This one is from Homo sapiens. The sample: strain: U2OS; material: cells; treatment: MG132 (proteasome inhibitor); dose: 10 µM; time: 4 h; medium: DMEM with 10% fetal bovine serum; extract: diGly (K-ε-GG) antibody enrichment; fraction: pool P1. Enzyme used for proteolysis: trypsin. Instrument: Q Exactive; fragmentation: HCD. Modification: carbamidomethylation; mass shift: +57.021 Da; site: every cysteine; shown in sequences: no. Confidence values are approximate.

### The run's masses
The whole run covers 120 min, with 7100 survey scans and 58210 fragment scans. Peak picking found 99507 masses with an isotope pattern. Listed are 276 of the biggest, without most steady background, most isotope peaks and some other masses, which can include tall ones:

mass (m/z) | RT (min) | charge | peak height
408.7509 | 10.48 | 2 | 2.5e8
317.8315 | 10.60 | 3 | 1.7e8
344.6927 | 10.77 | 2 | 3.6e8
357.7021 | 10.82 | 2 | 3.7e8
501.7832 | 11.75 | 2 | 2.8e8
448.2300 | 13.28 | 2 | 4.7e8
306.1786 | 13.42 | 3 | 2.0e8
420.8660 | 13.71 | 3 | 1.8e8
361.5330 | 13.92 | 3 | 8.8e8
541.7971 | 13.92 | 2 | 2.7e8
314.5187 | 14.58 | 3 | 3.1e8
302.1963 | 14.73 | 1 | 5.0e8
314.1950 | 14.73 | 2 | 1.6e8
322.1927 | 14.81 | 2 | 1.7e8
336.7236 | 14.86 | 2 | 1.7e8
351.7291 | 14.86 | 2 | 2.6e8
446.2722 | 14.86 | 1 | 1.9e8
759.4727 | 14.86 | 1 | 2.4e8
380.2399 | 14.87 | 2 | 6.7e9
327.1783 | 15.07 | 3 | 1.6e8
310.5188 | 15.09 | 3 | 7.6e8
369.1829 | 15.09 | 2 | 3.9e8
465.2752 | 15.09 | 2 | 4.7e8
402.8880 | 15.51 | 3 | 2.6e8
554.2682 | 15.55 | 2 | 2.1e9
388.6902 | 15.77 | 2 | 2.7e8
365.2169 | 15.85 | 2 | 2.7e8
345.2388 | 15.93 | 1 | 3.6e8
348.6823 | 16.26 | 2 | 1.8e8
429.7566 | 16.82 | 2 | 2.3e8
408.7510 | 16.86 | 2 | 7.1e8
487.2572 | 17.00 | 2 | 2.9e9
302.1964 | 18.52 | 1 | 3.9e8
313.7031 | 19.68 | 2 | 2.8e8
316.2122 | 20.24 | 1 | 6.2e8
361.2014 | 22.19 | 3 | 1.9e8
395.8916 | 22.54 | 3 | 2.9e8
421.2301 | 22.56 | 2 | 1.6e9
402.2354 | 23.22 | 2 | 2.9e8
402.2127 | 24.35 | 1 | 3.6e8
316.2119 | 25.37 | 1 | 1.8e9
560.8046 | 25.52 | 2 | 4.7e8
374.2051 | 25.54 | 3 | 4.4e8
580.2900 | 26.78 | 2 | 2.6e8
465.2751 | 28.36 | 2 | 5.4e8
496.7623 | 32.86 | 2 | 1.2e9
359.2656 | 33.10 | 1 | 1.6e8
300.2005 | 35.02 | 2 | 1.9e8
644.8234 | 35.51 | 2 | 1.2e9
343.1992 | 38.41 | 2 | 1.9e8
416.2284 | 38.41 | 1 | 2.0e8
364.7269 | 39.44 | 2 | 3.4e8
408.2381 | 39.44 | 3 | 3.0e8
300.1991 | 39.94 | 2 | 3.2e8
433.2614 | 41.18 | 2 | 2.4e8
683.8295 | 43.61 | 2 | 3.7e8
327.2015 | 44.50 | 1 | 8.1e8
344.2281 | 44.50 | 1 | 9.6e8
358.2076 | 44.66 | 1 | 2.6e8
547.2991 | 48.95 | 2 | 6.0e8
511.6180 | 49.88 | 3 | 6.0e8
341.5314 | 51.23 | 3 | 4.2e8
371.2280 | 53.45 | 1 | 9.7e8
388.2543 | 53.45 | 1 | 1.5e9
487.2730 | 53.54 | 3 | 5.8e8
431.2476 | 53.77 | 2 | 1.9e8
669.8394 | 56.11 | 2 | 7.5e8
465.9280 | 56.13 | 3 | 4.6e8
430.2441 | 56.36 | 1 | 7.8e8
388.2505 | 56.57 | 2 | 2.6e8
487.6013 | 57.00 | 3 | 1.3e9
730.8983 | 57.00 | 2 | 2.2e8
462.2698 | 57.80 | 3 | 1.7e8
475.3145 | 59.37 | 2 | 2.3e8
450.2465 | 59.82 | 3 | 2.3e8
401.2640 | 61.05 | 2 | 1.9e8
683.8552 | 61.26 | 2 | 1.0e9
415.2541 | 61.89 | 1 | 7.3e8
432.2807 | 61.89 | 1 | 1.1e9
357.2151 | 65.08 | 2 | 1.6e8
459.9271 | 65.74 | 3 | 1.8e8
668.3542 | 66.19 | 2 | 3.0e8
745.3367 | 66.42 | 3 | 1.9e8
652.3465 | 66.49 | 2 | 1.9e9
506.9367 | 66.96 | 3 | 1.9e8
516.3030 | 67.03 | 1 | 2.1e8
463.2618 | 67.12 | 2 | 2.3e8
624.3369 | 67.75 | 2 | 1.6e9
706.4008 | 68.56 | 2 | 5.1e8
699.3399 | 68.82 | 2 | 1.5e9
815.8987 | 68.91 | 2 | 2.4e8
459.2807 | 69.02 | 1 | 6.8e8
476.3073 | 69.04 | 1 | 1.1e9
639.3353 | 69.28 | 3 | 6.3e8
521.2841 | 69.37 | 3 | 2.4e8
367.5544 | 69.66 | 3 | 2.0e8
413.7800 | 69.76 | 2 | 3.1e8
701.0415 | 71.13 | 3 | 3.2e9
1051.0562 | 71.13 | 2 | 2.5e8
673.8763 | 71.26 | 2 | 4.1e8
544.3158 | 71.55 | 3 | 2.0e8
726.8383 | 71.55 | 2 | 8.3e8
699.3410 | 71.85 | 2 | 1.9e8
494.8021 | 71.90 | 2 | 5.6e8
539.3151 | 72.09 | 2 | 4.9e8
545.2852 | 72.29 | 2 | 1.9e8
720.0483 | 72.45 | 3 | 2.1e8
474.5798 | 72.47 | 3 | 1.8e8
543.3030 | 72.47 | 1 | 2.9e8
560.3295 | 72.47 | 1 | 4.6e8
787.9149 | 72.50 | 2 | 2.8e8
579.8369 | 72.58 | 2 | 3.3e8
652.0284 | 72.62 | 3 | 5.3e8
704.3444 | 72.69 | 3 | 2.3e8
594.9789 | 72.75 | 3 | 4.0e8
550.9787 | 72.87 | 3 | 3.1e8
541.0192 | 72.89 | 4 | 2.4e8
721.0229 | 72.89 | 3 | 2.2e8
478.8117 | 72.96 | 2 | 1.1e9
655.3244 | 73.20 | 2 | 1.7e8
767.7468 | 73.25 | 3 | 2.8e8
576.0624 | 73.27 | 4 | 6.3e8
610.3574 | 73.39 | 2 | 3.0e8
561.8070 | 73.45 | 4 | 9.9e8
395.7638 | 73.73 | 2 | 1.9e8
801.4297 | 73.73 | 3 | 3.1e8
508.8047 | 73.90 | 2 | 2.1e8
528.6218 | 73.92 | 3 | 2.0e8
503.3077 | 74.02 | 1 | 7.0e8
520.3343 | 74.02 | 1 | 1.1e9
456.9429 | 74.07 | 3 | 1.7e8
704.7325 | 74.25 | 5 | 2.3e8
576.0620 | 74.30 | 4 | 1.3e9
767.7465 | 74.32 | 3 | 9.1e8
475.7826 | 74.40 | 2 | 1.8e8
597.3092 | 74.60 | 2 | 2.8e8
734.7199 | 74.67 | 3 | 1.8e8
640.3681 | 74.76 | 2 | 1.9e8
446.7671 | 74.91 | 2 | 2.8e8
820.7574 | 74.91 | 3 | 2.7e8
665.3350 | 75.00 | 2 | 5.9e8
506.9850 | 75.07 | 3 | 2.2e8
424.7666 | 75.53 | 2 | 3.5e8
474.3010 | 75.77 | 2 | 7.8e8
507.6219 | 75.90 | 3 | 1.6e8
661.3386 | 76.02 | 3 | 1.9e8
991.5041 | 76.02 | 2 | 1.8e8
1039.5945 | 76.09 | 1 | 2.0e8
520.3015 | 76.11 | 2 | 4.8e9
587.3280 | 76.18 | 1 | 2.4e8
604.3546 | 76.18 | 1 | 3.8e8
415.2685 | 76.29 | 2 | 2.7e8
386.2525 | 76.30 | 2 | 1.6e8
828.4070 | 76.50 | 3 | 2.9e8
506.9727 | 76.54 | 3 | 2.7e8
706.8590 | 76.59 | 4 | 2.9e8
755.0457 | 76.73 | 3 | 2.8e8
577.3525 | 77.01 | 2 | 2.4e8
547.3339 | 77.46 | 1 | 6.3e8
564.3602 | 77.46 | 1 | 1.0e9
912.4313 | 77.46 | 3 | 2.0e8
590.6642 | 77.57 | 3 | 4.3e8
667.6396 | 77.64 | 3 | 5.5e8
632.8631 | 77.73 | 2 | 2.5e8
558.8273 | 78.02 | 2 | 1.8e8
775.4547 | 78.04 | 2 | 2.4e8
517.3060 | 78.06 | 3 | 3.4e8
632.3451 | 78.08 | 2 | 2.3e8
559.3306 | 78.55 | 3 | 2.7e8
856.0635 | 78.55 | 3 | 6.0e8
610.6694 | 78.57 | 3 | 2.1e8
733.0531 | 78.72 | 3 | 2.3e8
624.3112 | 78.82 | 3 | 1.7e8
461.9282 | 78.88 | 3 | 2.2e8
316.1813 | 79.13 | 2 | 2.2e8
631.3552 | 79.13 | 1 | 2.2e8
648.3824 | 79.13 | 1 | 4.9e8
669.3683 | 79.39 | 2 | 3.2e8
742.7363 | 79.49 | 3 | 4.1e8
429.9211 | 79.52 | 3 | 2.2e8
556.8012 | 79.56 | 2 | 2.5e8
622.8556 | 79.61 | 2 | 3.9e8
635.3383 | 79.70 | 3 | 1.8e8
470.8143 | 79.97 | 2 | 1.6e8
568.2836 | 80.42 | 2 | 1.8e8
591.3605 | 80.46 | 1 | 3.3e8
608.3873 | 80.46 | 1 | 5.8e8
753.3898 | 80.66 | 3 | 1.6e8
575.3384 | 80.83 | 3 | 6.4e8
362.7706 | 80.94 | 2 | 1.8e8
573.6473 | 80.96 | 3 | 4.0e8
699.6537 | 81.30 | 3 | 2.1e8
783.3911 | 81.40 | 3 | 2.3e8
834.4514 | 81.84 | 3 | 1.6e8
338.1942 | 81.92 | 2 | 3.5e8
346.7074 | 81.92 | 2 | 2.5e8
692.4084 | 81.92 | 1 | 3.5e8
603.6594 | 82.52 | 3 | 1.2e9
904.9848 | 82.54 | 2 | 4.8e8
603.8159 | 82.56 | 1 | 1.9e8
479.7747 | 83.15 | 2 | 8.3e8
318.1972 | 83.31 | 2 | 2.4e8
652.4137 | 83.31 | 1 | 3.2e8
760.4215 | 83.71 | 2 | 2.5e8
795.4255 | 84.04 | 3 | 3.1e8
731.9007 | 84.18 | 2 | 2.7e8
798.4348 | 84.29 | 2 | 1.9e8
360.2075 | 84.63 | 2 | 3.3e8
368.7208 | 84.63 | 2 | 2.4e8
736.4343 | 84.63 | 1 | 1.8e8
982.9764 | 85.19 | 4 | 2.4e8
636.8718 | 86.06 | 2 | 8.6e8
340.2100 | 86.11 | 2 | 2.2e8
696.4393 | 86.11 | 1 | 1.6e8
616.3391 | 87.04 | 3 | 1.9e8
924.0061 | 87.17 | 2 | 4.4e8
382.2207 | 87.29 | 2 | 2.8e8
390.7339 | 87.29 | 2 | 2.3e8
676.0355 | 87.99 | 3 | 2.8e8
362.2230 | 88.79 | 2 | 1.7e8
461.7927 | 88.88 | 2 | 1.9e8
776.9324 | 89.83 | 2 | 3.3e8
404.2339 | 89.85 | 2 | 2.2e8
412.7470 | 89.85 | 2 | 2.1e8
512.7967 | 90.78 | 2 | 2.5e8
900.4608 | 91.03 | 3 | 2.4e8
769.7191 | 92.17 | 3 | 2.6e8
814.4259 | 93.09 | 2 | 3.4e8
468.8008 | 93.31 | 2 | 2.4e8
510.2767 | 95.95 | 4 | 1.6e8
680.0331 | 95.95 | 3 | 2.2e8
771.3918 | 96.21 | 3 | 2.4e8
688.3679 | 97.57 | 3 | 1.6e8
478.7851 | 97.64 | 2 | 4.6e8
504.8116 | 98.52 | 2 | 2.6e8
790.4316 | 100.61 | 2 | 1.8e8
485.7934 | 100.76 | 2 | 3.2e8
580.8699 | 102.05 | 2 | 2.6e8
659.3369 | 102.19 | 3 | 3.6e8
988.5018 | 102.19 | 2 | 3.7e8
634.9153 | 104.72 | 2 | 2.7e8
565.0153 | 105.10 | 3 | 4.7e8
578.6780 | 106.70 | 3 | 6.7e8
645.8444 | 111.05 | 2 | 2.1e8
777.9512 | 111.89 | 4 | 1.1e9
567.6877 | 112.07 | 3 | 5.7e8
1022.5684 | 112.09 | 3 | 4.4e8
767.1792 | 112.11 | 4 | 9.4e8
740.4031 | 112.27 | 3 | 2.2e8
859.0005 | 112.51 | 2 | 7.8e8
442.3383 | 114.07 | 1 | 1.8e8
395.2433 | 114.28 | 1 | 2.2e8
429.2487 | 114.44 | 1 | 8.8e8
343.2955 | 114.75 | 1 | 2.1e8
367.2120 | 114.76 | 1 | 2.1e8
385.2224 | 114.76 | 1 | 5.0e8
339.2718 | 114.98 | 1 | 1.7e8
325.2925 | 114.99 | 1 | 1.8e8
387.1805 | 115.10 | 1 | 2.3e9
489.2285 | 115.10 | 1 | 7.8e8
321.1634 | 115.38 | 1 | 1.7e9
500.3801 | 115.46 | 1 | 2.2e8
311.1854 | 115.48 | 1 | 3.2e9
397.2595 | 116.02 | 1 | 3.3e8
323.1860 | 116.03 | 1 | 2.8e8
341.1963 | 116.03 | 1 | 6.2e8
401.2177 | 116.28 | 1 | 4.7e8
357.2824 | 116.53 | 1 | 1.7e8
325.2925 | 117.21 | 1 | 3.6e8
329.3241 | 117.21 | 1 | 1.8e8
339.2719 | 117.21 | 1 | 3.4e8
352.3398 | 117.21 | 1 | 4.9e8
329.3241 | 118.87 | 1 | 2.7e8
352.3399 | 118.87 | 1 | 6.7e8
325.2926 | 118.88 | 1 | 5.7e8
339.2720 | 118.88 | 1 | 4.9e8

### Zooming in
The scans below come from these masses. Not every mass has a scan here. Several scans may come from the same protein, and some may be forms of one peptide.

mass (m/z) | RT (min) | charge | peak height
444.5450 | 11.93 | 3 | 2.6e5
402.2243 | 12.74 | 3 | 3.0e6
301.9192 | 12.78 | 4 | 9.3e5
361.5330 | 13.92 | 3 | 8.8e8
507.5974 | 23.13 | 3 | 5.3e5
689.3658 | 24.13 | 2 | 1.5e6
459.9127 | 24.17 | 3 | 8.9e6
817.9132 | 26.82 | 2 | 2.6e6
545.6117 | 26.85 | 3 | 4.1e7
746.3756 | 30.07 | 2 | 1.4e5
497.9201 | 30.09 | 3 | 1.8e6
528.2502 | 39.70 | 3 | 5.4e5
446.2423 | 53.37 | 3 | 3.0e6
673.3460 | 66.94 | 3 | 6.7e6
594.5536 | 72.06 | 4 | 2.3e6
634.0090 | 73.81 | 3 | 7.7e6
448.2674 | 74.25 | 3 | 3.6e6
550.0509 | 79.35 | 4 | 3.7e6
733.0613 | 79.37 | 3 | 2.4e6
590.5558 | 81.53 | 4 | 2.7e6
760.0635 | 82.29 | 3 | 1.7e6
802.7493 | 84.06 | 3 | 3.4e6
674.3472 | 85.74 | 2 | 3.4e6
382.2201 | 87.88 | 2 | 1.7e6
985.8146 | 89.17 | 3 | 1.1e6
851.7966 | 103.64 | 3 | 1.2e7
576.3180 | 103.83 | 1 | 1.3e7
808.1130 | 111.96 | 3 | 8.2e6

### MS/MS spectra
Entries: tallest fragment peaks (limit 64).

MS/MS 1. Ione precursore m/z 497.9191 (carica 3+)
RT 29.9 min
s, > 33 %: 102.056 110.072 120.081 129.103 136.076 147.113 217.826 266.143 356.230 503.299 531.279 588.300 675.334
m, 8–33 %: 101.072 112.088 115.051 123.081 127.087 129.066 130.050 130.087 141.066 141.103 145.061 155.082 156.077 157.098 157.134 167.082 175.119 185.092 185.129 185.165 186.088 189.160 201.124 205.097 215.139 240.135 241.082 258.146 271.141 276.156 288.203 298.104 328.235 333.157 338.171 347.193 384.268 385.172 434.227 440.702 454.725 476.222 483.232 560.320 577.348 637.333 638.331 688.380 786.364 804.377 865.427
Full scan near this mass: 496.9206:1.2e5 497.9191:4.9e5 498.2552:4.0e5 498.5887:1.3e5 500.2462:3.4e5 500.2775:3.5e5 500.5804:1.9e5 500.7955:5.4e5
Marked peaks: Q immonium = 101.072 | E immonium = 102.056 | F immonium = 120.081 | int. GP-CO = 127.087 | y1-H2O = 129.103 | y1-NH3 = 130.087 | int. SG = 145.061 | y1 = 147.113 | int. GP = 155.082 | int. PS-CO = 157.098 | int. PS-H2O = 167.082 | int. PS = 185.092 | int. GQ = 186.088 | int. FG = 205.097 | y2-H2O = 258.146 | y5²⁺ = 266.143 | y2 = 276.156 | a2 = 328.235 | int. FGQ = 333.157 | y7²⁺ = 338.171 | y3 = 347.193 | b2 = 356.230 | int. PSAE = 385.172 | y4 = 434.227 | b3 = 503.299 | y5 = 531.279 | b4 = 560.320 | y6 = 588.300 | y7 = 675.334 | b5 = 688.380 | y8-H2O = 786.364 | y8 = 804.377
Putative peptide: K[+114.0429]LFGQESGPSAEK (confidence 99%)
From: FUN14 domain-containing protein 2 (FUNDC2, Q9BWH2)

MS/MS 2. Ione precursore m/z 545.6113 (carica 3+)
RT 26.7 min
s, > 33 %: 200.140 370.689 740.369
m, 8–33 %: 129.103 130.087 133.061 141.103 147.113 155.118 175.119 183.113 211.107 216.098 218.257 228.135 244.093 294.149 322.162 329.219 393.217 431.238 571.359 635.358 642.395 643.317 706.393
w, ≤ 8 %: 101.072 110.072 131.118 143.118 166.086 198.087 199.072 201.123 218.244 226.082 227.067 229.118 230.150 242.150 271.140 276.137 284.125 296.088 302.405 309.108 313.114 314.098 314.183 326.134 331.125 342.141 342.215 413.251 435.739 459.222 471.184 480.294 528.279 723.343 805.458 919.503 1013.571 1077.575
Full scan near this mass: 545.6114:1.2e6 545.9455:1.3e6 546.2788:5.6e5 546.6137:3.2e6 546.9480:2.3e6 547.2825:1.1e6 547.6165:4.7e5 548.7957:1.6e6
Marked peaks: Q immonium = 101.072 | y1-H2O = 129.103 | y1-NH3 = 130.087 | y1 = 147.113 | a2 = 200.140 | b2-NH3 = 211.107 | b2 = 228.135 | y2-CH4SO = 230.150 | y2-H2O = 276.137 | y2 = 294.149 | int. DQS-H2O = 313.114 | b3-NH3 = 326.134 | y3-CH4SO = 329.219 | int. DQS = 331.125 | y3 = 393.217 | int. VAK[+114.0429] = 413.251 | y4-CH4SO = 571.359 | y4 = 635.358 | y5-CH4SO = 642.395 | y5 = 706.393 | y6 = 805.458 | y7 = 919.503 | y9-CH4SO = 1013.571 | y9 = 1077.575
Putative peptide: NLDQSGTNVAK[+114.0429]VM[+15.9949]K (confidence 99%)
From: Apolipoprotein L2 (APOL2, Q9BQE5)

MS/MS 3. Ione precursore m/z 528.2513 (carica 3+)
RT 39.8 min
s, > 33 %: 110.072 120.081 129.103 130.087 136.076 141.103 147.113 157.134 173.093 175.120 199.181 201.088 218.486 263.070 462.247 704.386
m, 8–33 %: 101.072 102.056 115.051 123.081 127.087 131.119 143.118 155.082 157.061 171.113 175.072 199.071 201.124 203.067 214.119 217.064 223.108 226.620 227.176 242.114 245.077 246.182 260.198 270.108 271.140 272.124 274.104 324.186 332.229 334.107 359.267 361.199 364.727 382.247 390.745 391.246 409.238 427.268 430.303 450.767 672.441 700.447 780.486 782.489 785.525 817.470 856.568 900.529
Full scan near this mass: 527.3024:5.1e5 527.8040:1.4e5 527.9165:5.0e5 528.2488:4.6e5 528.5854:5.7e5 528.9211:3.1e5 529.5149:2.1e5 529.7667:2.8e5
Marked peaks: y1 = 175.120 | b2-CH4SO = 199.071 | b2 = 263.070 | b3-CH4SO = 270.108 | int. DAS = 274.104 | b3 = 334.107 | y2 = 361.199 | y5²⁺ = 409.238 | int. AIK[+114.0429] = 427.268 | y3 = 462.247 | y4 = 704.386 | y5 = 817.470
Putative peptide: M[+15.9949]DASTGDAIK[+114.0429]TWR isolated at M+1 (confidence 99%)
From: Fermitin family homolog 2 (FERMT2, Q96AC1)

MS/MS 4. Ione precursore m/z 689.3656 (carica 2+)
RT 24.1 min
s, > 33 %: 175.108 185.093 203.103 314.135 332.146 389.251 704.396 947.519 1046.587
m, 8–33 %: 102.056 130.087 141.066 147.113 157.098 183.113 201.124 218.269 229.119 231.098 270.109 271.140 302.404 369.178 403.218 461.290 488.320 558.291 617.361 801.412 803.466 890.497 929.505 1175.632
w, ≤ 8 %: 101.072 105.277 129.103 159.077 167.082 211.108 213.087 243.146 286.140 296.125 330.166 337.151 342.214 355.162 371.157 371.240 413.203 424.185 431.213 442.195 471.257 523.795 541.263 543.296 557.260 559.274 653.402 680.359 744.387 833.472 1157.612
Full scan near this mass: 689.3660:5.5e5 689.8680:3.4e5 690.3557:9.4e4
Marked peaks: E immonium = 102.056 | y1-H2O = 129.103 | y1-NH3 = 130.087 | y1 = 147.113 | int. VG = 157.098 | a2 = 175.108 | b2-H2O = 185.093 | int. EV-CO = 201.124 | b2 = 203.103 | int. EV-H2O = 211.108 | int. TE-H2O = 213.087 | int. EV = 229.119 | int. TE = 231.098 | int. EVG = 286.140 | b3-H2O = 314.135 | int. TEV = 330.166 | b3 = 332.146 | int. VK[+114.0429] = 342.214 | y2-H2O = 371.240 | y2 = 389.251 | a4 = 403.218 | b4-H2O = 413.203 | b4 = 431.213 | int. EVK[+114.0429] = 471.257 | y3 = 488.320 | y9²⁺ = 523.795 | b6-H2O = 557.260 | int. SEVK[+114.0429] = 558.291 | y4 = 617.361 | prec-H2O²⁺ = 680.359 | y5 = 704.396 | y6 = 803.466 | y7 = 890.497 | y8-H2O = 929.505 | y8 = 947.519 | y9 = 1046.587 | y10-H2O = 1157.612 | y10 = 1175.632
Putative peptide: TTEVGSVSEVK[+114.0429]K (confidence 99%)
From: Band 4.1-like protein 2 (EPB41L2, O43491)

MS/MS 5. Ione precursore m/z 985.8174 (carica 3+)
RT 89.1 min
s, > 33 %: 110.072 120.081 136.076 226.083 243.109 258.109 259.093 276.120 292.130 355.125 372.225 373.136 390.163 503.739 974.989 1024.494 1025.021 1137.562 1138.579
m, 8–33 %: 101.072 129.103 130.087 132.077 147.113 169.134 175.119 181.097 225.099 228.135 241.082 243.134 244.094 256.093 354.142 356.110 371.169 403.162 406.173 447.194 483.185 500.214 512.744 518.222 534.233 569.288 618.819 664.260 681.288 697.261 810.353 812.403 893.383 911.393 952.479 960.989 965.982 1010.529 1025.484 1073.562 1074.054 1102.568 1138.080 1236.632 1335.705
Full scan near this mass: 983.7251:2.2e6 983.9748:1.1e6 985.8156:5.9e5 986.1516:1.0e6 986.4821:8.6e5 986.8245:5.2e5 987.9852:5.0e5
Marked peaks: Q immonium = 101.072 | H immonium = 110.072 | F immonium = 120.081 | Y immonium = 136.076 | b3-H2O²⁺ = 225.099 | int. VQ = 228.135 | int. QN = 243.109 | y2-H2O = 258.109 | y2-NH3 = 259.093 | y2 = 276.120 | int. YQ = 292.130 | int. QNQ = 371.169 | y3-NH3 = 373.136 | y3 = 390.163 | int. YQN = 406.173 | b7-H2O²⁺ = 447.194 | y4-H2O = 500.214 | b8-H2O²⁺ = 503.739 | b8²⁺ = 512.744 | y4 = 518.222 | int. YQNQ = 534.233 | b9²⁺ = 569.288 | b10²⁺ = 618.819 | y5-NH3 = 664.260 | y5 = 681.288 | b5 = 697.261 | b6 = 810.353 | b7-H2O = 893.383 | b7 = 911.393 | b16-H2O²⁺ = 965.982 | b16²⁺ = 974.989 | b8 = 1024.494 | y19²⁺ = 1073.562 | b18²⁺ = 1074.054 | b19²⁺ = 1102.568 | b9 = 1137.562 | b20²⁺ = 1138.080 | b10 = 1236.632 | b11 = 1335.705
Putative peptide: M[+15.9949]YRDDITIIVVQFNSHVVGAYQNQE (confidence 99%)
From: [Pyruvate dehydrogenase [acetyl-transferring]]-phosphatase 1, mitochondrial (PDP1, Q9P0J1)

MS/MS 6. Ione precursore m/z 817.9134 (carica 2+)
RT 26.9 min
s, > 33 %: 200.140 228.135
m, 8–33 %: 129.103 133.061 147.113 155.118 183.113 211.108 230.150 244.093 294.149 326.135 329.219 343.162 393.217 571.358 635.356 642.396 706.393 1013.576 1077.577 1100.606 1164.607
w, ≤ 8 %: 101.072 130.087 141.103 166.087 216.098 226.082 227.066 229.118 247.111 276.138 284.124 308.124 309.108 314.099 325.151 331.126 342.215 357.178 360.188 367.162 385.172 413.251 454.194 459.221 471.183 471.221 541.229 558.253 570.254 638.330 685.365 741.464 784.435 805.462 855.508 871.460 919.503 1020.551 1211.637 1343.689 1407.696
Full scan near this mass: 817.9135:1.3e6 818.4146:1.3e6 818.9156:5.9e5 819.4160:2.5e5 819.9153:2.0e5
The same neutral mass as scan 2, in a different charge state and at about the same time. Shared peaks include scan 2's y1, y2, y3, y4, y5, y6, y7 and y9.
Marked peaks: Q immonium = 101.072 | y1-H2O = 129.103 | y1-NH3 = 130.087 | y1 = 147.113 | a2 = 200.140 | b2-NH3 = 211.108 | int. QS = 216.098 | b2 = 228.135 | int. LD = 229.118 | y2-CH4SO = 230.150 | int. DQ = 244.093 | int. VM[+15.9949] = 247.111 | y2-H2O = 276.138 | y2 = 294.149 | b3-H2O = 325.151 | b3-NH3 = 326.135 | y3-CH4SO = 329.219 | int. DQS = 331.126 | int. K[+114.0429]V = 342.215 | b3 = 343.162 | int. LDQ = 357.178 | y3 = 393.217 | int. VAK[+114.0429] = 413.251 | b4-NH3 = 454.194 | b4 = 471.221 | b5-NH3 = 541.229 | b5 = 558.253 | y4-CH4SO = 571.358 | y4 = 635.356 | y11-NH3²⁺ = 638.330 | y5-CH4SO = 642.396 | y5 = 706.393 | y6-CH4SO = 741.464 | y6 = 805.462 | y7-CH4SO = 855.508 | y7 = 919.503 | y9-CH4SO = 1013.576 | y8 = 1020.551 | y9 = 1077.577 | y10-CH4SO = 1100.606 | y10 = 1164.607 | y12-CH4SO = 1343.689 | y12 = 1407.696
Putative peptide: NLDQSGTNVAK[+114.0429]VM[+15.9949]K (confidence 99%)
From: Apolipoprotein L2 (APOL2, Q9BQE5)

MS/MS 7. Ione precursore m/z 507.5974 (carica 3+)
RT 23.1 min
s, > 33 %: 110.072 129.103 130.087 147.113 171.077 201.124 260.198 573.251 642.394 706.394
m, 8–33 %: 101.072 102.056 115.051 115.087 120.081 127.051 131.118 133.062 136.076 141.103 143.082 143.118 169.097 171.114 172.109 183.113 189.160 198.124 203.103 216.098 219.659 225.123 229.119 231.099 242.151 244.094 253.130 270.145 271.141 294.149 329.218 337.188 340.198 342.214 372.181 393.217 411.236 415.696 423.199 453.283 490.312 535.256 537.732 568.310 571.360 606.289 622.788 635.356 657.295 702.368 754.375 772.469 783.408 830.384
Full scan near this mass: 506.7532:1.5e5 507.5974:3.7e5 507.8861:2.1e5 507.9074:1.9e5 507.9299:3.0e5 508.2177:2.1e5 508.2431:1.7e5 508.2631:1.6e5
Marked peaks: Q immonium = 101.072 | y1-H2O = 129.103 | y1-NH3 = 130.087 | y1 = 147.113 | y2 = 294.149 | y3-CH4SO = 329.218 | y3 = 393.217
Putative peptide: NLDQSGTNVAKVM[+15.9949]K (confidence 25%)
From: Apolipoprotein L2 (APOL2, Q9BQE5), if the peptide is right

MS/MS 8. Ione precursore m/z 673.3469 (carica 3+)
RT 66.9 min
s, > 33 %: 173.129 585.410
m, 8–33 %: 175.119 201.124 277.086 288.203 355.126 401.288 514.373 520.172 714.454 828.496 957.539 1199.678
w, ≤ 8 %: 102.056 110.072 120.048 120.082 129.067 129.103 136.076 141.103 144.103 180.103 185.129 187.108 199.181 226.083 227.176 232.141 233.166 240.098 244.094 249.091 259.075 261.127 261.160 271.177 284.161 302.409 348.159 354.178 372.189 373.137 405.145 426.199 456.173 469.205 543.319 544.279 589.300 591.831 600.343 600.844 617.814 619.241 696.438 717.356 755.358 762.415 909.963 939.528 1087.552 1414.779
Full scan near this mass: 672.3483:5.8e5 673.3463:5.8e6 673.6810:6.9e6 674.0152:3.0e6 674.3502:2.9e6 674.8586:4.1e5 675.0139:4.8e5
Marked peaks: E immonium = 102.056 | a2 = 173.129 | y1 = 175.119 | int. AL = 185.129 | int. LL-CO = 199.181 | b2 = 201.124 | int. LL = 227.176 | int. QD = 244.094 | int. M[+15.9949]E-CO = 249.091 | int. M[+15.9949]E-H2O = 259.075 | int. LM[+15.9949] = 261.127 | y2-NH3 = 271.177 | int. M[+15.9949]E = 277.086 | b3-CH4SO = 284.161 | y2 = 288.203 | b3 = 348.159 | int. K[+114.0429]E-H2O = 354.178 | int. EQD-H2O = 355.126 | int. K[+114.0429]E = 372.189 | int. EQD = 373.137 | y3 = 401.288 | int. M[+15.9949]EQ = 405.145 | y4 = 514.373 | int. M[+15.9949]EQD = 520.172 | y5 = 585.410 | y9-NH3²⁺ = 591.831 | y9²⁺ = 600.343 | y9²⁺ isotope = 600.844 | y6-H2O = 696.438 | y6 = 714.454 | b7-CH4SO = 755.358 | y12-H2O²⁺ = 762.415 | y7 = 828.496 | y8-H2O = 939.528 | y8 = 957.539 | y9 = 1199.678
Putative peptide: SLM[+15.9949]EQDVK[+114.0429]ENEALLLR (confidence 99%)
From: Fermitin family homolog 2 (FERMT2, Q96AC1)

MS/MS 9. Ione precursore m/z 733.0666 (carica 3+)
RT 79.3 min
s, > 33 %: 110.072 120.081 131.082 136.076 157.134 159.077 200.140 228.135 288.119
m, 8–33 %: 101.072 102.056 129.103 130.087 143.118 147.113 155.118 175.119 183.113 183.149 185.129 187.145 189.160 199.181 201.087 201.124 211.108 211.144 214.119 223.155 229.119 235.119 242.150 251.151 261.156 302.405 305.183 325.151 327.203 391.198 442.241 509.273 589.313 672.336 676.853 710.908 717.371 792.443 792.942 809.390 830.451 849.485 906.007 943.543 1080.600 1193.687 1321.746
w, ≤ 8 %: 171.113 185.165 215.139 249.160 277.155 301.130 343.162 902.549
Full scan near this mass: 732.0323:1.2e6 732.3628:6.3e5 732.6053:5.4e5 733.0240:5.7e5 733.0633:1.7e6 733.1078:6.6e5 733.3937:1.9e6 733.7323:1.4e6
Marked peaks: Q immonium = 101.072 | E immonium = 102.056 | H immonium = 110.072 | F immonium = 120.081 | y1-H2O = 129.103 | y1-NH3 = 130.087 | a2 = 131.082 | Y immonium = 136.076 | y1 = 147.113 | b2 = 159.077 | int. NL-CO = 200.140 | int. AE = 201.087 | int. EV-CO = 201.124 | int. EV-H2O = 211.108 | int. VN = 214.119 | int. IH-CO = 223.155 | int. NL = 228.135 | int. EV = 229.119 | int. QI = 242.150 | int. LY-CO = 249.160 | int. IH = 251.151 | int. LY = 277.155 | b3 = 288.119 | y3 = 305.183 | int. EVN-H2O = 325.151 | int. VNL = 327.203 | int. EVN = 343.162 | int. NLY = 391.198 | y4 = 442.241 | y5 = 589.313 | y12²⁺ = 710.908 | y6 = 717.371 | y13²⁺ = 792.443 | y13²⁺ isotope = 792.942 | y7 = 830.451 | y15²⁺ = 906.007 | y8 = 943.543 | y9 = 1080.600 | y10 = 1193.687 | y11 = 1321.746
Putative peptide: SAEVNLYVQIHLLQFHGTK (confidence 99%)
From: Maspardin (SPG21, Q9NZD8)

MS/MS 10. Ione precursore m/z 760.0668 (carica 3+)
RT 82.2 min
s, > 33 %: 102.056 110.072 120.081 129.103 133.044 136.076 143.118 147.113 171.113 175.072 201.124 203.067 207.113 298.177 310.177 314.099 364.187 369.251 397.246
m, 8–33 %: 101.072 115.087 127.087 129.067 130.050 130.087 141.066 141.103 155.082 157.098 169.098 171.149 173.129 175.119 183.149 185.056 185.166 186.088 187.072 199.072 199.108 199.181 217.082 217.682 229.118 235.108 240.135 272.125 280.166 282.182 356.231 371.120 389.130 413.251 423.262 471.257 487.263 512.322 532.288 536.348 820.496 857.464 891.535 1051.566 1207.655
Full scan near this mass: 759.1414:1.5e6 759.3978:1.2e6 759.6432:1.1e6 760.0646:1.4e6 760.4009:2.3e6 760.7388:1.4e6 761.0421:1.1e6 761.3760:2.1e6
Marked peaks: E immonium = 102.056 | y1-H2O = 129.103 | y1-NH3 = 130.087 | C(cam) immonium = 133.044 | Y immonium = 136.076 | y1 = 147.113 | a2 = 175.072 | b2-H2O = 185.056 | b2 = 203.067 | int. GVD = 272.125 | y2 = 310.177 | b3-H2O = 314.099 | b4-H2O = 371.120 | b4 = 389.130 | int. K[+114.0429]LG = 413.251 | y3 = 423.262 | int. DIK[+114.0429] = 471.257 | int. K[+114.0429]LGV = 512.322 | y4 = 536.348 | y7 = 820.496 | y8 = 891.535 | y9 = 1051.566 | y11 = 1207.655
Putative peptide: DSEGVDIK[+114.0429]LGVCANGLLIYK (confidence 99%)
From: Band 4.1-like protein 2 (EPB41L2, O43491)

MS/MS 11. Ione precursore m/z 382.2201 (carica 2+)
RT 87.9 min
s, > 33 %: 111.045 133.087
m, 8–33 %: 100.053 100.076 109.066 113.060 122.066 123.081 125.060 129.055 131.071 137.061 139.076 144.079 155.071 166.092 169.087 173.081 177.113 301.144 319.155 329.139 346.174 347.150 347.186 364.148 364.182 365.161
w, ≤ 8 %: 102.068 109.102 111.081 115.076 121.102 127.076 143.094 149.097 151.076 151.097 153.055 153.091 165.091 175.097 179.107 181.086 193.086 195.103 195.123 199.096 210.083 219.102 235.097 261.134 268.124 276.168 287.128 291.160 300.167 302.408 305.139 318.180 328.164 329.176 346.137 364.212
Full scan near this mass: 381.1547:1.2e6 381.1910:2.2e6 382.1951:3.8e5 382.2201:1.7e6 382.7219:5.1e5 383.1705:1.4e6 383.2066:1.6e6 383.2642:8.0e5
Marked peaks: no assignments
Putative peptide: unassigned

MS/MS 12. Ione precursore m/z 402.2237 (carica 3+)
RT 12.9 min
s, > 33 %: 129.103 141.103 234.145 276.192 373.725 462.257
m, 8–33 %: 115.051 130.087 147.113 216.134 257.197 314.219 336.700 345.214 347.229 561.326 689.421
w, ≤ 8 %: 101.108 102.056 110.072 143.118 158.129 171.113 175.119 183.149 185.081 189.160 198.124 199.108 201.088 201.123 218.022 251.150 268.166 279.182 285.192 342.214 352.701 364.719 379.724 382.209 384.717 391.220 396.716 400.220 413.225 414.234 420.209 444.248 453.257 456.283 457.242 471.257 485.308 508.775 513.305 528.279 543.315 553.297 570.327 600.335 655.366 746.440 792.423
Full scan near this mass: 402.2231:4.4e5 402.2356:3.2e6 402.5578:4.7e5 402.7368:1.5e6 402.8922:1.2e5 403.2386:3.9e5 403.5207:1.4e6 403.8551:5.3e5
Marked peaks: E immonium = 102.056 | H immonium = 110.072 | a2 = 143.118 | b2 = 171.113 | y1 = 175.119 | y3 = 413.225 | y6-H2O²⁺ = 444.248 | y6²⁺ = 453.257 | y7-H2O²⁺ = 508.775 | y8²⁺ = 553.297 | y4 = 655.366
Putative peptide: VAELHK[+114.0429]THR (confidence 90%)
From: Band 4.1-like protein 2 (EPB41L2, O43491)

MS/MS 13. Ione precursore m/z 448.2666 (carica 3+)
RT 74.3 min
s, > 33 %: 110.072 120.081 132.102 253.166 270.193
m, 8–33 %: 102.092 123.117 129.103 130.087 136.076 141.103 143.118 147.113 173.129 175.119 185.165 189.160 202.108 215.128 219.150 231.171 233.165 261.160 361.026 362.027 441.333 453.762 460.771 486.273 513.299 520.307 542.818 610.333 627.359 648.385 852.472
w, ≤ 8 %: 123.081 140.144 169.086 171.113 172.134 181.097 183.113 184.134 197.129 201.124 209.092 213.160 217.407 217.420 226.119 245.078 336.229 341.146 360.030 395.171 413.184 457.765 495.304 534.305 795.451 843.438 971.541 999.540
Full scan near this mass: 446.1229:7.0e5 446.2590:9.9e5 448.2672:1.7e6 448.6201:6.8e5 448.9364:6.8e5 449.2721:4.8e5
Marked peaks: F immonium = 120.081 | y1 = 132.102 | b3-H2O²⁺ = 175.119 | y2-H2O = 213.160 | y2 = 231.171 | b2-NH3 = 253.166 | b2 = 270.193 | int. PQD = 341.146 | b4 = 495.304 | b5 = 610.333 | int. PQDK[+114.0429]FL = 843.438 | b6 = 852.472 | a7 = 971.541 | b7 = 999.540
Putative peptide: LRPQDK[+114.0429]FLVL (confidence 99%)
From: [Pyruvate dehydrogenase [acetyl-transferring]]-phosphatase 1, mitochondrial (PDP1, Q9P0J1) (or a close relative)

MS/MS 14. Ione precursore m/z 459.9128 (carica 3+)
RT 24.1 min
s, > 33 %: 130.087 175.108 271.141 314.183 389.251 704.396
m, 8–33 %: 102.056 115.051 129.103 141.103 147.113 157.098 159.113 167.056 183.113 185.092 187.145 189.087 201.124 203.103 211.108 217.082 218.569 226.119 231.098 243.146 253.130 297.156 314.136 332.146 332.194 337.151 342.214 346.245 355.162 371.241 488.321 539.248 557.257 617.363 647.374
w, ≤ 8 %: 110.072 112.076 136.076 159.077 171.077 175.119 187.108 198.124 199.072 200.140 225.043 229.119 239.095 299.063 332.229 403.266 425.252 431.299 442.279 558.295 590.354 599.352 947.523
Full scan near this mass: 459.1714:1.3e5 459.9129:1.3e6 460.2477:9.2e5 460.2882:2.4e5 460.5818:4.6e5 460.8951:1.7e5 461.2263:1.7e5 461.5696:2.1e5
Same neutral mass as scan 4, in a different charge state and at about the same time. The peaks in common include scan 4's b2, b3, y1, y2, y3, y4, y5 and y8.
Marked peaks: E immonium = 102.056 | y1-H2O = 129.103 | y1-NH3 = 130.087 | y1 = 147.113 | a2 = 175.108 | b2-H2O = 185.092 | b2 = 203.103 | b3-H2O = 314.136 | b3 = 332.146 | y2-H2O = 371.241 | y2 = 389.251 | y3 = 488.321 | b6-H2O = 557.257 | y4-H2O = 599.352 | y4 = 617.363 | y5 = 704.396 | y8 = 947.523
Putative peptide: TTEVGSVSEVK[+114.0429]K (confidence 99%)
From: Band 4.1-like protein 2 (EPB41L2, O43491)

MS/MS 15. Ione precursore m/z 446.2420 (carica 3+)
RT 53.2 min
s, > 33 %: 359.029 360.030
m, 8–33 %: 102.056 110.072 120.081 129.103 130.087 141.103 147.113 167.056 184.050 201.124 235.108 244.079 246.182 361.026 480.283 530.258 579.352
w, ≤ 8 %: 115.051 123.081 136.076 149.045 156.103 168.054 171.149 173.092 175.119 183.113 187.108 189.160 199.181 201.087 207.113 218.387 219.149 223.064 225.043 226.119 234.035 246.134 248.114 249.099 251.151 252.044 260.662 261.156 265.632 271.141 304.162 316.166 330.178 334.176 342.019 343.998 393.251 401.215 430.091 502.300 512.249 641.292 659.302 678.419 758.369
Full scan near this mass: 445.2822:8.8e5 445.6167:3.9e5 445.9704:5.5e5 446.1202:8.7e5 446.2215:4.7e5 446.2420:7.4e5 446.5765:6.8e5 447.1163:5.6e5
Marked peaks: E immonium = 102.056 | F immonium = 120.081 | y1-H2O = 129.103 | y1-NH3 = 130.087 | y1 = 147.113 | y2 = 246.182 | b4²⁺ = 265.632 | int. VSF-H2O = 316.166 | b2 = 330.178 | int. VSF = 334.176 | y3 = 393.251 | b3 = 401.215 | y4 = 480.283 | b4-H2O = 512.249 | b4 = 530.258 | y5 = 579.352 | b5-H2O = 641.292 | b5 = 659.302 | y6 = 678.419 | b6 = 758.369
Putative peptide: SK[+114.0429]AEEVVSFVK (confidence 99%)
From: FUN14 domain-containing protein 2 (FUNDC2, Q9BWH2)

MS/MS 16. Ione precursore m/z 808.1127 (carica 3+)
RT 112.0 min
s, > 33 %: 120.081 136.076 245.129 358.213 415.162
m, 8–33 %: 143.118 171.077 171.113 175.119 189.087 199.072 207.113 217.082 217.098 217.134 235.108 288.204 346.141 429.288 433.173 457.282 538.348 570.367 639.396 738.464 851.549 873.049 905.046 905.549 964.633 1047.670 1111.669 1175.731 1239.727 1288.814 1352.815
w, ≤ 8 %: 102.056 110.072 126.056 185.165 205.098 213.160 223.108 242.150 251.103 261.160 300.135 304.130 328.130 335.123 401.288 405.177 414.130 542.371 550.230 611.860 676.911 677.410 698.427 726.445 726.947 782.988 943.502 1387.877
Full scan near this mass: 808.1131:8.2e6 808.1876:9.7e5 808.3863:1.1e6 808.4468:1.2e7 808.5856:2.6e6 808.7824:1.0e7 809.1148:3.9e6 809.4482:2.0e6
Marked peaks: a1 = 102.056 | H immonium = 110.072 | F immonium = 120.081 | Y immonium = 136.076 | y1 = 175.119 | int. LV-CO = 185.165 | a2 = 189.087 | b2-H2O = 199.072 | int. SF-CO = 207.113 | int. LV = 213.160 | b2 = 217.082 | int. SF-H2O = 217.098 | int. PF-CO = 217.134 | int. SY-CO = 223.108 | int. SF = 235.108 | int. LQ = 242.150 | int. PF = 245.129 | int. SY = 251.103 | int. FL = 261.160 | y2 = 288.204 | b3-H2O = 346.141 | int. PFL = 358.213 | y3 = 401.288 | b4-H2O = 433.173 | int. PFLV = 457.282 | y4 = 538.348 | int. PFLVL = 570.367 | y10-NH3²⁺ = 611.860 | y5 = 639.396 | y11²⁺ = 676.911 | y11²⁺ isotope = 677.410 | int. PFLVLQ = 698.427 | y12²⁺ = 726.445 | y12²⁺ isotope = 726.947 | y6 = 738.464 | y13²⁺ = 782.988 | y7 = 851.549 | y15-CH4SO²⁺ = 873.049 | y15²⁺ = 905.046 | y15²⁺ isotope = 905.549 | y8 = 964.633 | y9-CH4SO = 1047.670 | y9 = 1111.669 | y10-CH4SO = 1175.731 | y10 = 1239.727 | y11-CH4SO = 1288.814 | y11 = 1352.815 | y12-CH4SO = 1387.877
Putative peptide: ESFSYPFLVLQM[+15.9949]LLVTHILR (confidence 99%)
From: Protein C-mannosyl-transferase DPY19L1 (DPY19L1, Q2PZI1)

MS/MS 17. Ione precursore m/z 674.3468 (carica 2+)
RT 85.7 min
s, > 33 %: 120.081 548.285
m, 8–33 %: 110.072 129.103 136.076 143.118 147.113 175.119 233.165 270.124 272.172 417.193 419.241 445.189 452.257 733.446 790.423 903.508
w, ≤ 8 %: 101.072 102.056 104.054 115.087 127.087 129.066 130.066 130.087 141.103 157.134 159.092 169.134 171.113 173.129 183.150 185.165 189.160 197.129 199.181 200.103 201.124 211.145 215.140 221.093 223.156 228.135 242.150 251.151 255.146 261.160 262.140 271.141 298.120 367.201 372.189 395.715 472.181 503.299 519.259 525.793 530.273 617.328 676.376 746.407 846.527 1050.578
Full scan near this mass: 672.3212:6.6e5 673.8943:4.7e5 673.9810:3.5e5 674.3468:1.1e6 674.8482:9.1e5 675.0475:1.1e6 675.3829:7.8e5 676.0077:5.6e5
Marked peaks: Q immonium = 101.072 | E immonium = 102.056 | F immonium = 120.081 | W immonium = 159.092 | y1 = 175.119 | int. FL-CO = 233.165 | y2-NH3 = 255.146 | int. FL = 261.160 | a2 = 270.124 | y2 = 272.172 | b2 = 298.120 | int. K[+114.0429]E = 372.189 | y5²⁺ = 395.715 | a3 = 417.193 | y3 = 419.241 | b3 = 445.189 | y6²⁺ = 452.257 | int. FLK[+114.0429] = 503.299 | int. K[+114.0429]EF = 519.259 | y7²⁺ = 525.793 | y4-H2O = 530.273 | y4 = 548.285 | y5 = 790.423 | y6 = 903.508 | y7 = 1050.578
Putative peptide: [-17.0265]-QWFLK[+114.0429]EFPR (confidence 99%)
From: Apolipoprotein L2 (APOL2, Q9BQE5)

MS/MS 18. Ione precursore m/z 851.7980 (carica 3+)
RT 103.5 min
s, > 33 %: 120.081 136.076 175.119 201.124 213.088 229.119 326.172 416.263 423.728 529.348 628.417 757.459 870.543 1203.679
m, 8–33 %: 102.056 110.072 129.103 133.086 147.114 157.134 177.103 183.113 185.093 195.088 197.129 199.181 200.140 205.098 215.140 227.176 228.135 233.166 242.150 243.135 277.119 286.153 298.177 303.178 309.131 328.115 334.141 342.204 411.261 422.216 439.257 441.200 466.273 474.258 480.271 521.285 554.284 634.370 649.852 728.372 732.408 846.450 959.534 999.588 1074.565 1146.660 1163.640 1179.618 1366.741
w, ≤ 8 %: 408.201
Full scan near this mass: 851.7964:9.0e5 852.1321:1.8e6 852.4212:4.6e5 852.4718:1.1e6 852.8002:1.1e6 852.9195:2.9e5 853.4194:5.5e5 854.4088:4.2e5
Marked peaks: E immonium = 102.056 | H immonium = 110.072 | F immonium = 120.081 | Y immonium = 136.076 | y1 = 175.119 | int. GF-CO = 177.103 | int. DP-CO = 185.093 | int. GH = 195.088 | int. II-CO = 199.181 | int. NI-CO = 200.140 | a2 = 201.124 | int. GF = 205.098 | int. DP = 213.088 | int. EL-CO = 215.140 | int. II = 227.176 | int. NI = 228.135 | b2 = 229.119 | int. LQ = 242.150 | int. EL = 243.135 | int. FE = 277.119 | y2-NH3 = 286.153 | a3 = 298.177 | y2 = 303.178 | int. GHN = 309.131 | b3 = 326.172 | int. DPD = 328.115 | int. GFE = 334.141 | int. DII = 342.204 | int. VGHN = 408.201 | y3 = 416.263 | int. GHNI = 422.216 | int. PDII = 439.257 | b4 = 441.200 | y4 = 529.348 | b5 = 554.284 | y5 = 628.417 | y6 = 757.459 | y7 = 870.543 | y8 = 999.588 | b10 = 1074.565 | y9 = 1146.660 | y10 = 1203.679 | y11 = 1366.741
Putative peptide: IDPDIIVGHNIYGFELEVLLQR (confidence 99%)
From: DNA polymerase alpha catalytic subunit (POLA1, P09884)

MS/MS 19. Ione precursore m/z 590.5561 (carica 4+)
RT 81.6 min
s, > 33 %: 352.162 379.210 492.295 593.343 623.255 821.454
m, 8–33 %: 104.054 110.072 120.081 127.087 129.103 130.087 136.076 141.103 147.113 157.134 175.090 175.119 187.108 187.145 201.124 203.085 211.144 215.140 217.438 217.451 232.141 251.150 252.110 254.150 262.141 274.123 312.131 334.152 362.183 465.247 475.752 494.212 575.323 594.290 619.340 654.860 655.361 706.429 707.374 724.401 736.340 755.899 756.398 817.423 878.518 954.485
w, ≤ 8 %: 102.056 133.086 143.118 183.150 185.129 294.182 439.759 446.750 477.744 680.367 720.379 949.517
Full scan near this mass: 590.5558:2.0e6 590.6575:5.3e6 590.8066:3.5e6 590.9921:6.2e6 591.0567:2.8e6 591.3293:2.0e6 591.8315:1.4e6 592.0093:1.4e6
Marked peaks: E immonium = 102.056 | M immonium = 104.054 | H immonium = 110.072 | F immonium = 120.081 | y1-H2O = 129.103 | y1-NH3 = 130.087 | y1 = 147.113 | b2 = 252.110 | y2 = 262.141 | int. AMA = 274.123 | b5²⁺ = 312.131 | y8²⁺ = 477.744 | b4 = 494.212 | y5-H2O = 575.323 | y11²⁺ = 619.340 | b5 = 623.255 | y12²⁺ = 654.860 | y12²⁺ isotope = 655.361 | y6 = 680.367 | y13²⁺ = 720.379 | b6 = 736.340 | y14²⁺ = 755.899 | y14²⁺ isotope = 756.398 | y7 = 817.423 | y8 = 954.485
Putative peptide: NHQNEIIAMAALVHHSFALDK (confidence 99%)
From: DNA polymerase alpha catalytic subunit (POLA1, P09884)

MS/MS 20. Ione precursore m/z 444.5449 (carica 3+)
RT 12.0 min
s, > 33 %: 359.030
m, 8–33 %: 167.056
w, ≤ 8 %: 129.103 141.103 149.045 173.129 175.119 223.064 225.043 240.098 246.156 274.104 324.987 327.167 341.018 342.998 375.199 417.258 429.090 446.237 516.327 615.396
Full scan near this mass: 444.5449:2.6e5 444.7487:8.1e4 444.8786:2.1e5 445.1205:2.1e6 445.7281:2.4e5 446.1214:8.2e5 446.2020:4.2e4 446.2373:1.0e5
Marked peaks: y1 = 175.119 | b2-NH3 = 240.098 | y2 = 246.156 | y3 = 375.199 | y4 = 446.237
Putative peptide: QQEEEK[+114.0429]AEAR (confidence 90%)
From: U3 small nucleolar RNA-interacting protein 2 (RRP9, O43818)

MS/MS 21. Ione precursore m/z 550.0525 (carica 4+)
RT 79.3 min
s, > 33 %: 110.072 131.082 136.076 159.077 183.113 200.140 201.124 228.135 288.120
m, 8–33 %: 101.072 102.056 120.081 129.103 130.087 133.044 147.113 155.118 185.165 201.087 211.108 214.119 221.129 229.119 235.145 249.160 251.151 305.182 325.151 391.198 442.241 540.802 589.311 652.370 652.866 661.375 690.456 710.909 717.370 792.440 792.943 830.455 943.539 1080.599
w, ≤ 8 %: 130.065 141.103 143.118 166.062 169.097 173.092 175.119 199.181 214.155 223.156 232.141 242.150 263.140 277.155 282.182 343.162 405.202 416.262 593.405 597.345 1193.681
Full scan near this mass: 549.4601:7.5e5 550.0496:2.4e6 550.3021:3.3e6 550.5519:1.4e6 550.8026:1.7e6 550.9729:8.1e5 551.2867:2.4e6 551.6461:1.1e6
The same neutral mass as scan 9, at another charge and at about the same time. The peaks in common include scan 9's y5, y6, y7, y8, y9, y10, y12²⁺ and y13²⁺.
Marked peaks: Q immonium = 101.072 | E immonium = 102.056 | H immonium = 110.072 | F immonium = 120.081 | y1-H2O = 129.103 | y1-NH3 = 130.087 | a2 = 131.082 | Y immonium = 136.076 | y1 = 147.113 | b2 = 159.077 | int. AE-CO = 173.092 | int. NL-CO = 200.140 | int. AE = 201.087 | int. EV-CO = 201.124 | int. EV-H2O = 211.108 | int. VN = 214.119 | int. QI-CO = 214.155 | int. IH-CO = 223.156 | int. NL = 228.135 | int. EV = 229.119 | int. YV-CO = 235.145 | int. QI = 242.150 | int. LY-CO = 249.160 | int. IH = 251.151 | int. YV = 263.140 | int. LY = 277.155 | b3 = 288.120 | y3 = 305.182 | int. EVN-H2O = 325.151 | int. EVN = 343.162 | int. NLY = 391.198 | y4 = 442.241 | y9²⁺ = 540.802 | y5 = 589.311 | y10²⁺ = 597.345 | y11-H2O²⁺ = 652.370 | y11-NH3²⁺ = 652.866 | y11²⁺ = 661.375 | y12²⁺ = 710.909 | y6 = 717.370 | y13²⁺ = 792.440 | y13²⁺ isotope = 792.943 | y7 = 830.455 | y8 = 943.539 | y9 = 1080.599 | y10 = 1193.681
Putative peptide: SAEVNLYVQIHLLQFHGTK (confidence 99%)
From: Maspardin (SPG21, Q9NZD8)

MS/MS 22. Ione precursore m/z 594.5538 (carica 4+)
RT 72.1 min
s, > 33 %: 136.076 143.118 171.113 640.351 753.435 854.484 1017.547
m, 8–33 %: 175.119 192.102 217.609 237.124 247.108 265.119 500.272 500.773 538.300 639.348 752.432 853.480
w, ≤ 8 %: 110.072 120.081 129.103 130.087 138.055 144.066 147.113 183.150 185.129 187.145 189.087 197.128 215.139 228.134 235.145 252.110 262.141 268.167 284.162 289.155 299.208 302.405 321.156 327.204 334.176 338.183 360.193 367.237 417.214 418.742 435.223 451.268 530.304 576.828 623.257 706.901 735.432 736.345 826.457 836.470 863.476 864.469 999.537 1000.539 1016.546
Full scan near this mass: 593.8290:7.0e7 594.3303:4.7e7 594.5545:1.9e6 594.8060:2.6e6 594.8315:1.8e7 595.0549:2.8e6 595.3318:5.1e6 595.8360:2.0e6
Compared with scan 19, the neutral mass is about 15.99 Da heavier. Shared peaks include that scan's b2, b5, b6, y1 and y2.
Marked peaks: H immonium = 110.072 | F immonium = 120.081 | y1-H2O = 129.103 | y1-NH3 = 130.087 | y1 = 147.113 | b2 = 252.110 | y2 = 262.141 | b5 = 623.257 | b6 = 736.345
Putative peptide: NHQNEIIAM[+15.9949]AALVHHSFALDK (confidence 90%)
From: DNA polymerase alpha catalytic subunit (POLA1, P09884)
Likely co-fragmented peptide: AVYTLTSLYR, 2+, precursor 593.83. Ions: b2 = 171.113 | y1 = 175.119 | b3 = 334.176 | y2 = 338.183 | b4 = 435.223 | y3 = 451.268 | y4 = 538.300 | y5 = 639.348 | y6 = 752.432 | y7 = 853.480 | y8 = 1016.546

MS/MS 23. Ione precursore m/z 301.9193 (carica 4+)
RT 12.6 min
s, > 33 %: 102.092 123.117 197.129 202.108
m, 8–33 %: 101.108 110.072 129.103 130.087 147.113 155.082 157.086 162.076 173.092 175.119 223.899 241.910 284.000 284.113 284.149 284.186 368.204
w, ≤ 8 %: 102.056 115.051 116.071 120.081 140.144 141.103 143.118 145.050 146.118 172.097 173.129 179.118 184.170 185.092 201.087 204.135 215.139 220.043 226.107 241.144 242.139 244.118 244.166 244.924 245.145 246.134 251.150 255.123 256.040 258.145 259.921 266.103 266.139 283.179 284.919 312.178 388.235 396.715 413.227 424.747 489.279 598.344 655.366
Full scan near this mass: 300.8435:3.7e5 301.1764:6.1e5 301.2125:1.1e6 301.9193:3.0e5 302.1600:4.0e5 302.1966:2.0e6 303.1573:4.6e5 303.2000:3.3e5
Same neutral mass as scan 12, at another charge and at about the same time. The peaks in common include that scan's y1, y3 and y4.
Marked peaks: E immonium = 102.056 | H immonium = 110.072 | a2 = 143.118 | y1 = 175.119 | y2 = 312.178 | y3 = 413.227 | y4 = 655.366
Putative peptide: VAELHK[+114.0429]THR (confidence 90%)
From: Band 4.1-like protein 2 (EPB41L2, O43491)

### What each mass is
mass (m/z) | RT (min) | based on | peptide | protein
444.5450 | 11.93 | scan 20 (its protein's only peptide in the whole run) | QQEEEK[+114.0429]AEAR | RRP9 (rests on one peptide)
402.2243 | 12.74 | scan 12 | VAELHK[+114.0429]THR | EPB41L2
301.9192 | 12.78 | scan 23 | VAELHK[+114.0429]THR | EPB41L2
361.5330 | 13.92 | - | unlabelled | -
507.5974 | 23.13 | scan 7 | NLDQSGTNVAKVM[+15.9949]K (only a guess) | APOL2, if the peptide is right
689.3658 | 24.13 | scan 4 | TTEVGSVSEVK[+114.0429]K | EPB41L2
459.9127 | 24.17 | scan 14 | TTEVGSVSEVK[+114.0429]K | EPB41L2
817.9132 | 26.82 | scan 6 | NLDQSGTNVAK[+114.0429]VM[+15.9949]K | APOL2
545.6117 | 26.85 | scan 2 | NLDQSGTNVAK[+114.0429]VM[+15.9949]K | APOL2
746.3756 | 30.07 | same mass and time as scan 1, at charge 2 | K[+114.0429]LFGQESGPSAEK | FUNDC2
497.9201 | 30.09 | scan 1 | K[+114.0429]LFGQESGPSAEK | FUNDC2
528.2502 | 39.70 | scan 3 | M[+15.9949]DASTGDAIK[+114.0429]TWR isolated at M+1 | FERMT2
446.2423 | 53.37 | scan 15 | SK[+114.0429]AEEVVSFVK | FUNDC2
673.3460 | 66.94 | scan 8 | SLM[+15.9949]EQDVK[+114.0429]ENEALLLR | FERMT2
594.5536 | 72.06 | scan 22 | NHQNEIIAM[+15.9949]AALVHHSFALDK | POLA1
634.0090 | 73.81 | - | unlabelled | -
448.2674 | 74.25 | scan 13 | LRPQDK[+114.0429]FLVL | PDP1 (or a close relative)
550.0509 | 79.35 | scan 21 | SAEVNLYVQIHLLQFHGTK | SPG21
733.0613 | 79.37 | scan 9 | SAEVNLYVQIHLLQFHGTK | SPG21
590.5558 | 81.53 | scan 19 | NHQNEIIAMAALVHHSFALDK | POLA1
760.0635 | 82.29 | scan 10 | DSEGVDIK[+114.0429]LGVCANGLLIYK | EPB41L2
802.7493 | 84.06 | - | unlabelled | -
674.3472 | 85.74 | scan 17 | [-17.0265]-QWFLK[+114.0429]EFPR | APOL2
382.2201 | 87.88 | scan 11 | unlabelled | -
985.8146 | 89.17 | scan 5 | M[+15.9949]YRDDITIIVVQFNSHVVGAYQNQE | PDP1
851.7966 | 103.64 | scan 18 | IDPDIIVGHNIYGFELEVLLQR | POLA1
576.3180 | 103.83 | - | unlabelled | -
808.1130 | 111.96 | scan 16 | ESFSYPFLVLQM[+15.9949]LLVTHILR | DPY19L1

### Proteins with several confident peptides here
- Scans 1 and 15: 2 peptides of FUN14 domain-containing protein 2 (FUNDC2, Q9BWH2). These scans cover residues 68-80 and 160-170 of its 189 residues.
- Scans 2, 6 and 17: 2 peptides of Apolipoprotein L2 (APOL2, Q9BQE5). These scans cover residues 79-87 and 183-196 of its 337 residues. Scan 7 may belong here too.
- Scans 3 and 8: 2 peptides of Fermitin family homolog 2 (FERMT2, Q96AC1). These scans cover residues 258-273 and 596-608 of its 680 residues.
- Scans 4, 10, 12, 14 and 23: 3 peptides of Band 4.1-like protein 2 (EPB41L2, O43491). These scans cover residues 2-13, 375-383 and 413-432 of its 1005 residues.
- Scans 5 and 13: 2 peptides of [Pyruvate dehydrogenase [acetyl-transferring]]-phosphatase 1, mitochondrial (PDP1, Q9P0J1). These scans cover residues 406-415 and 513-537 of its 537 residues. 1 of the peptides could also come from a close relative.
- Scans 18, 19 and 22: 2 peptides of DNA polymerase alpha catalytic subunit (POLA1, P09884). These scans cover residues 552-572 and 629-650 of its 1462 residues.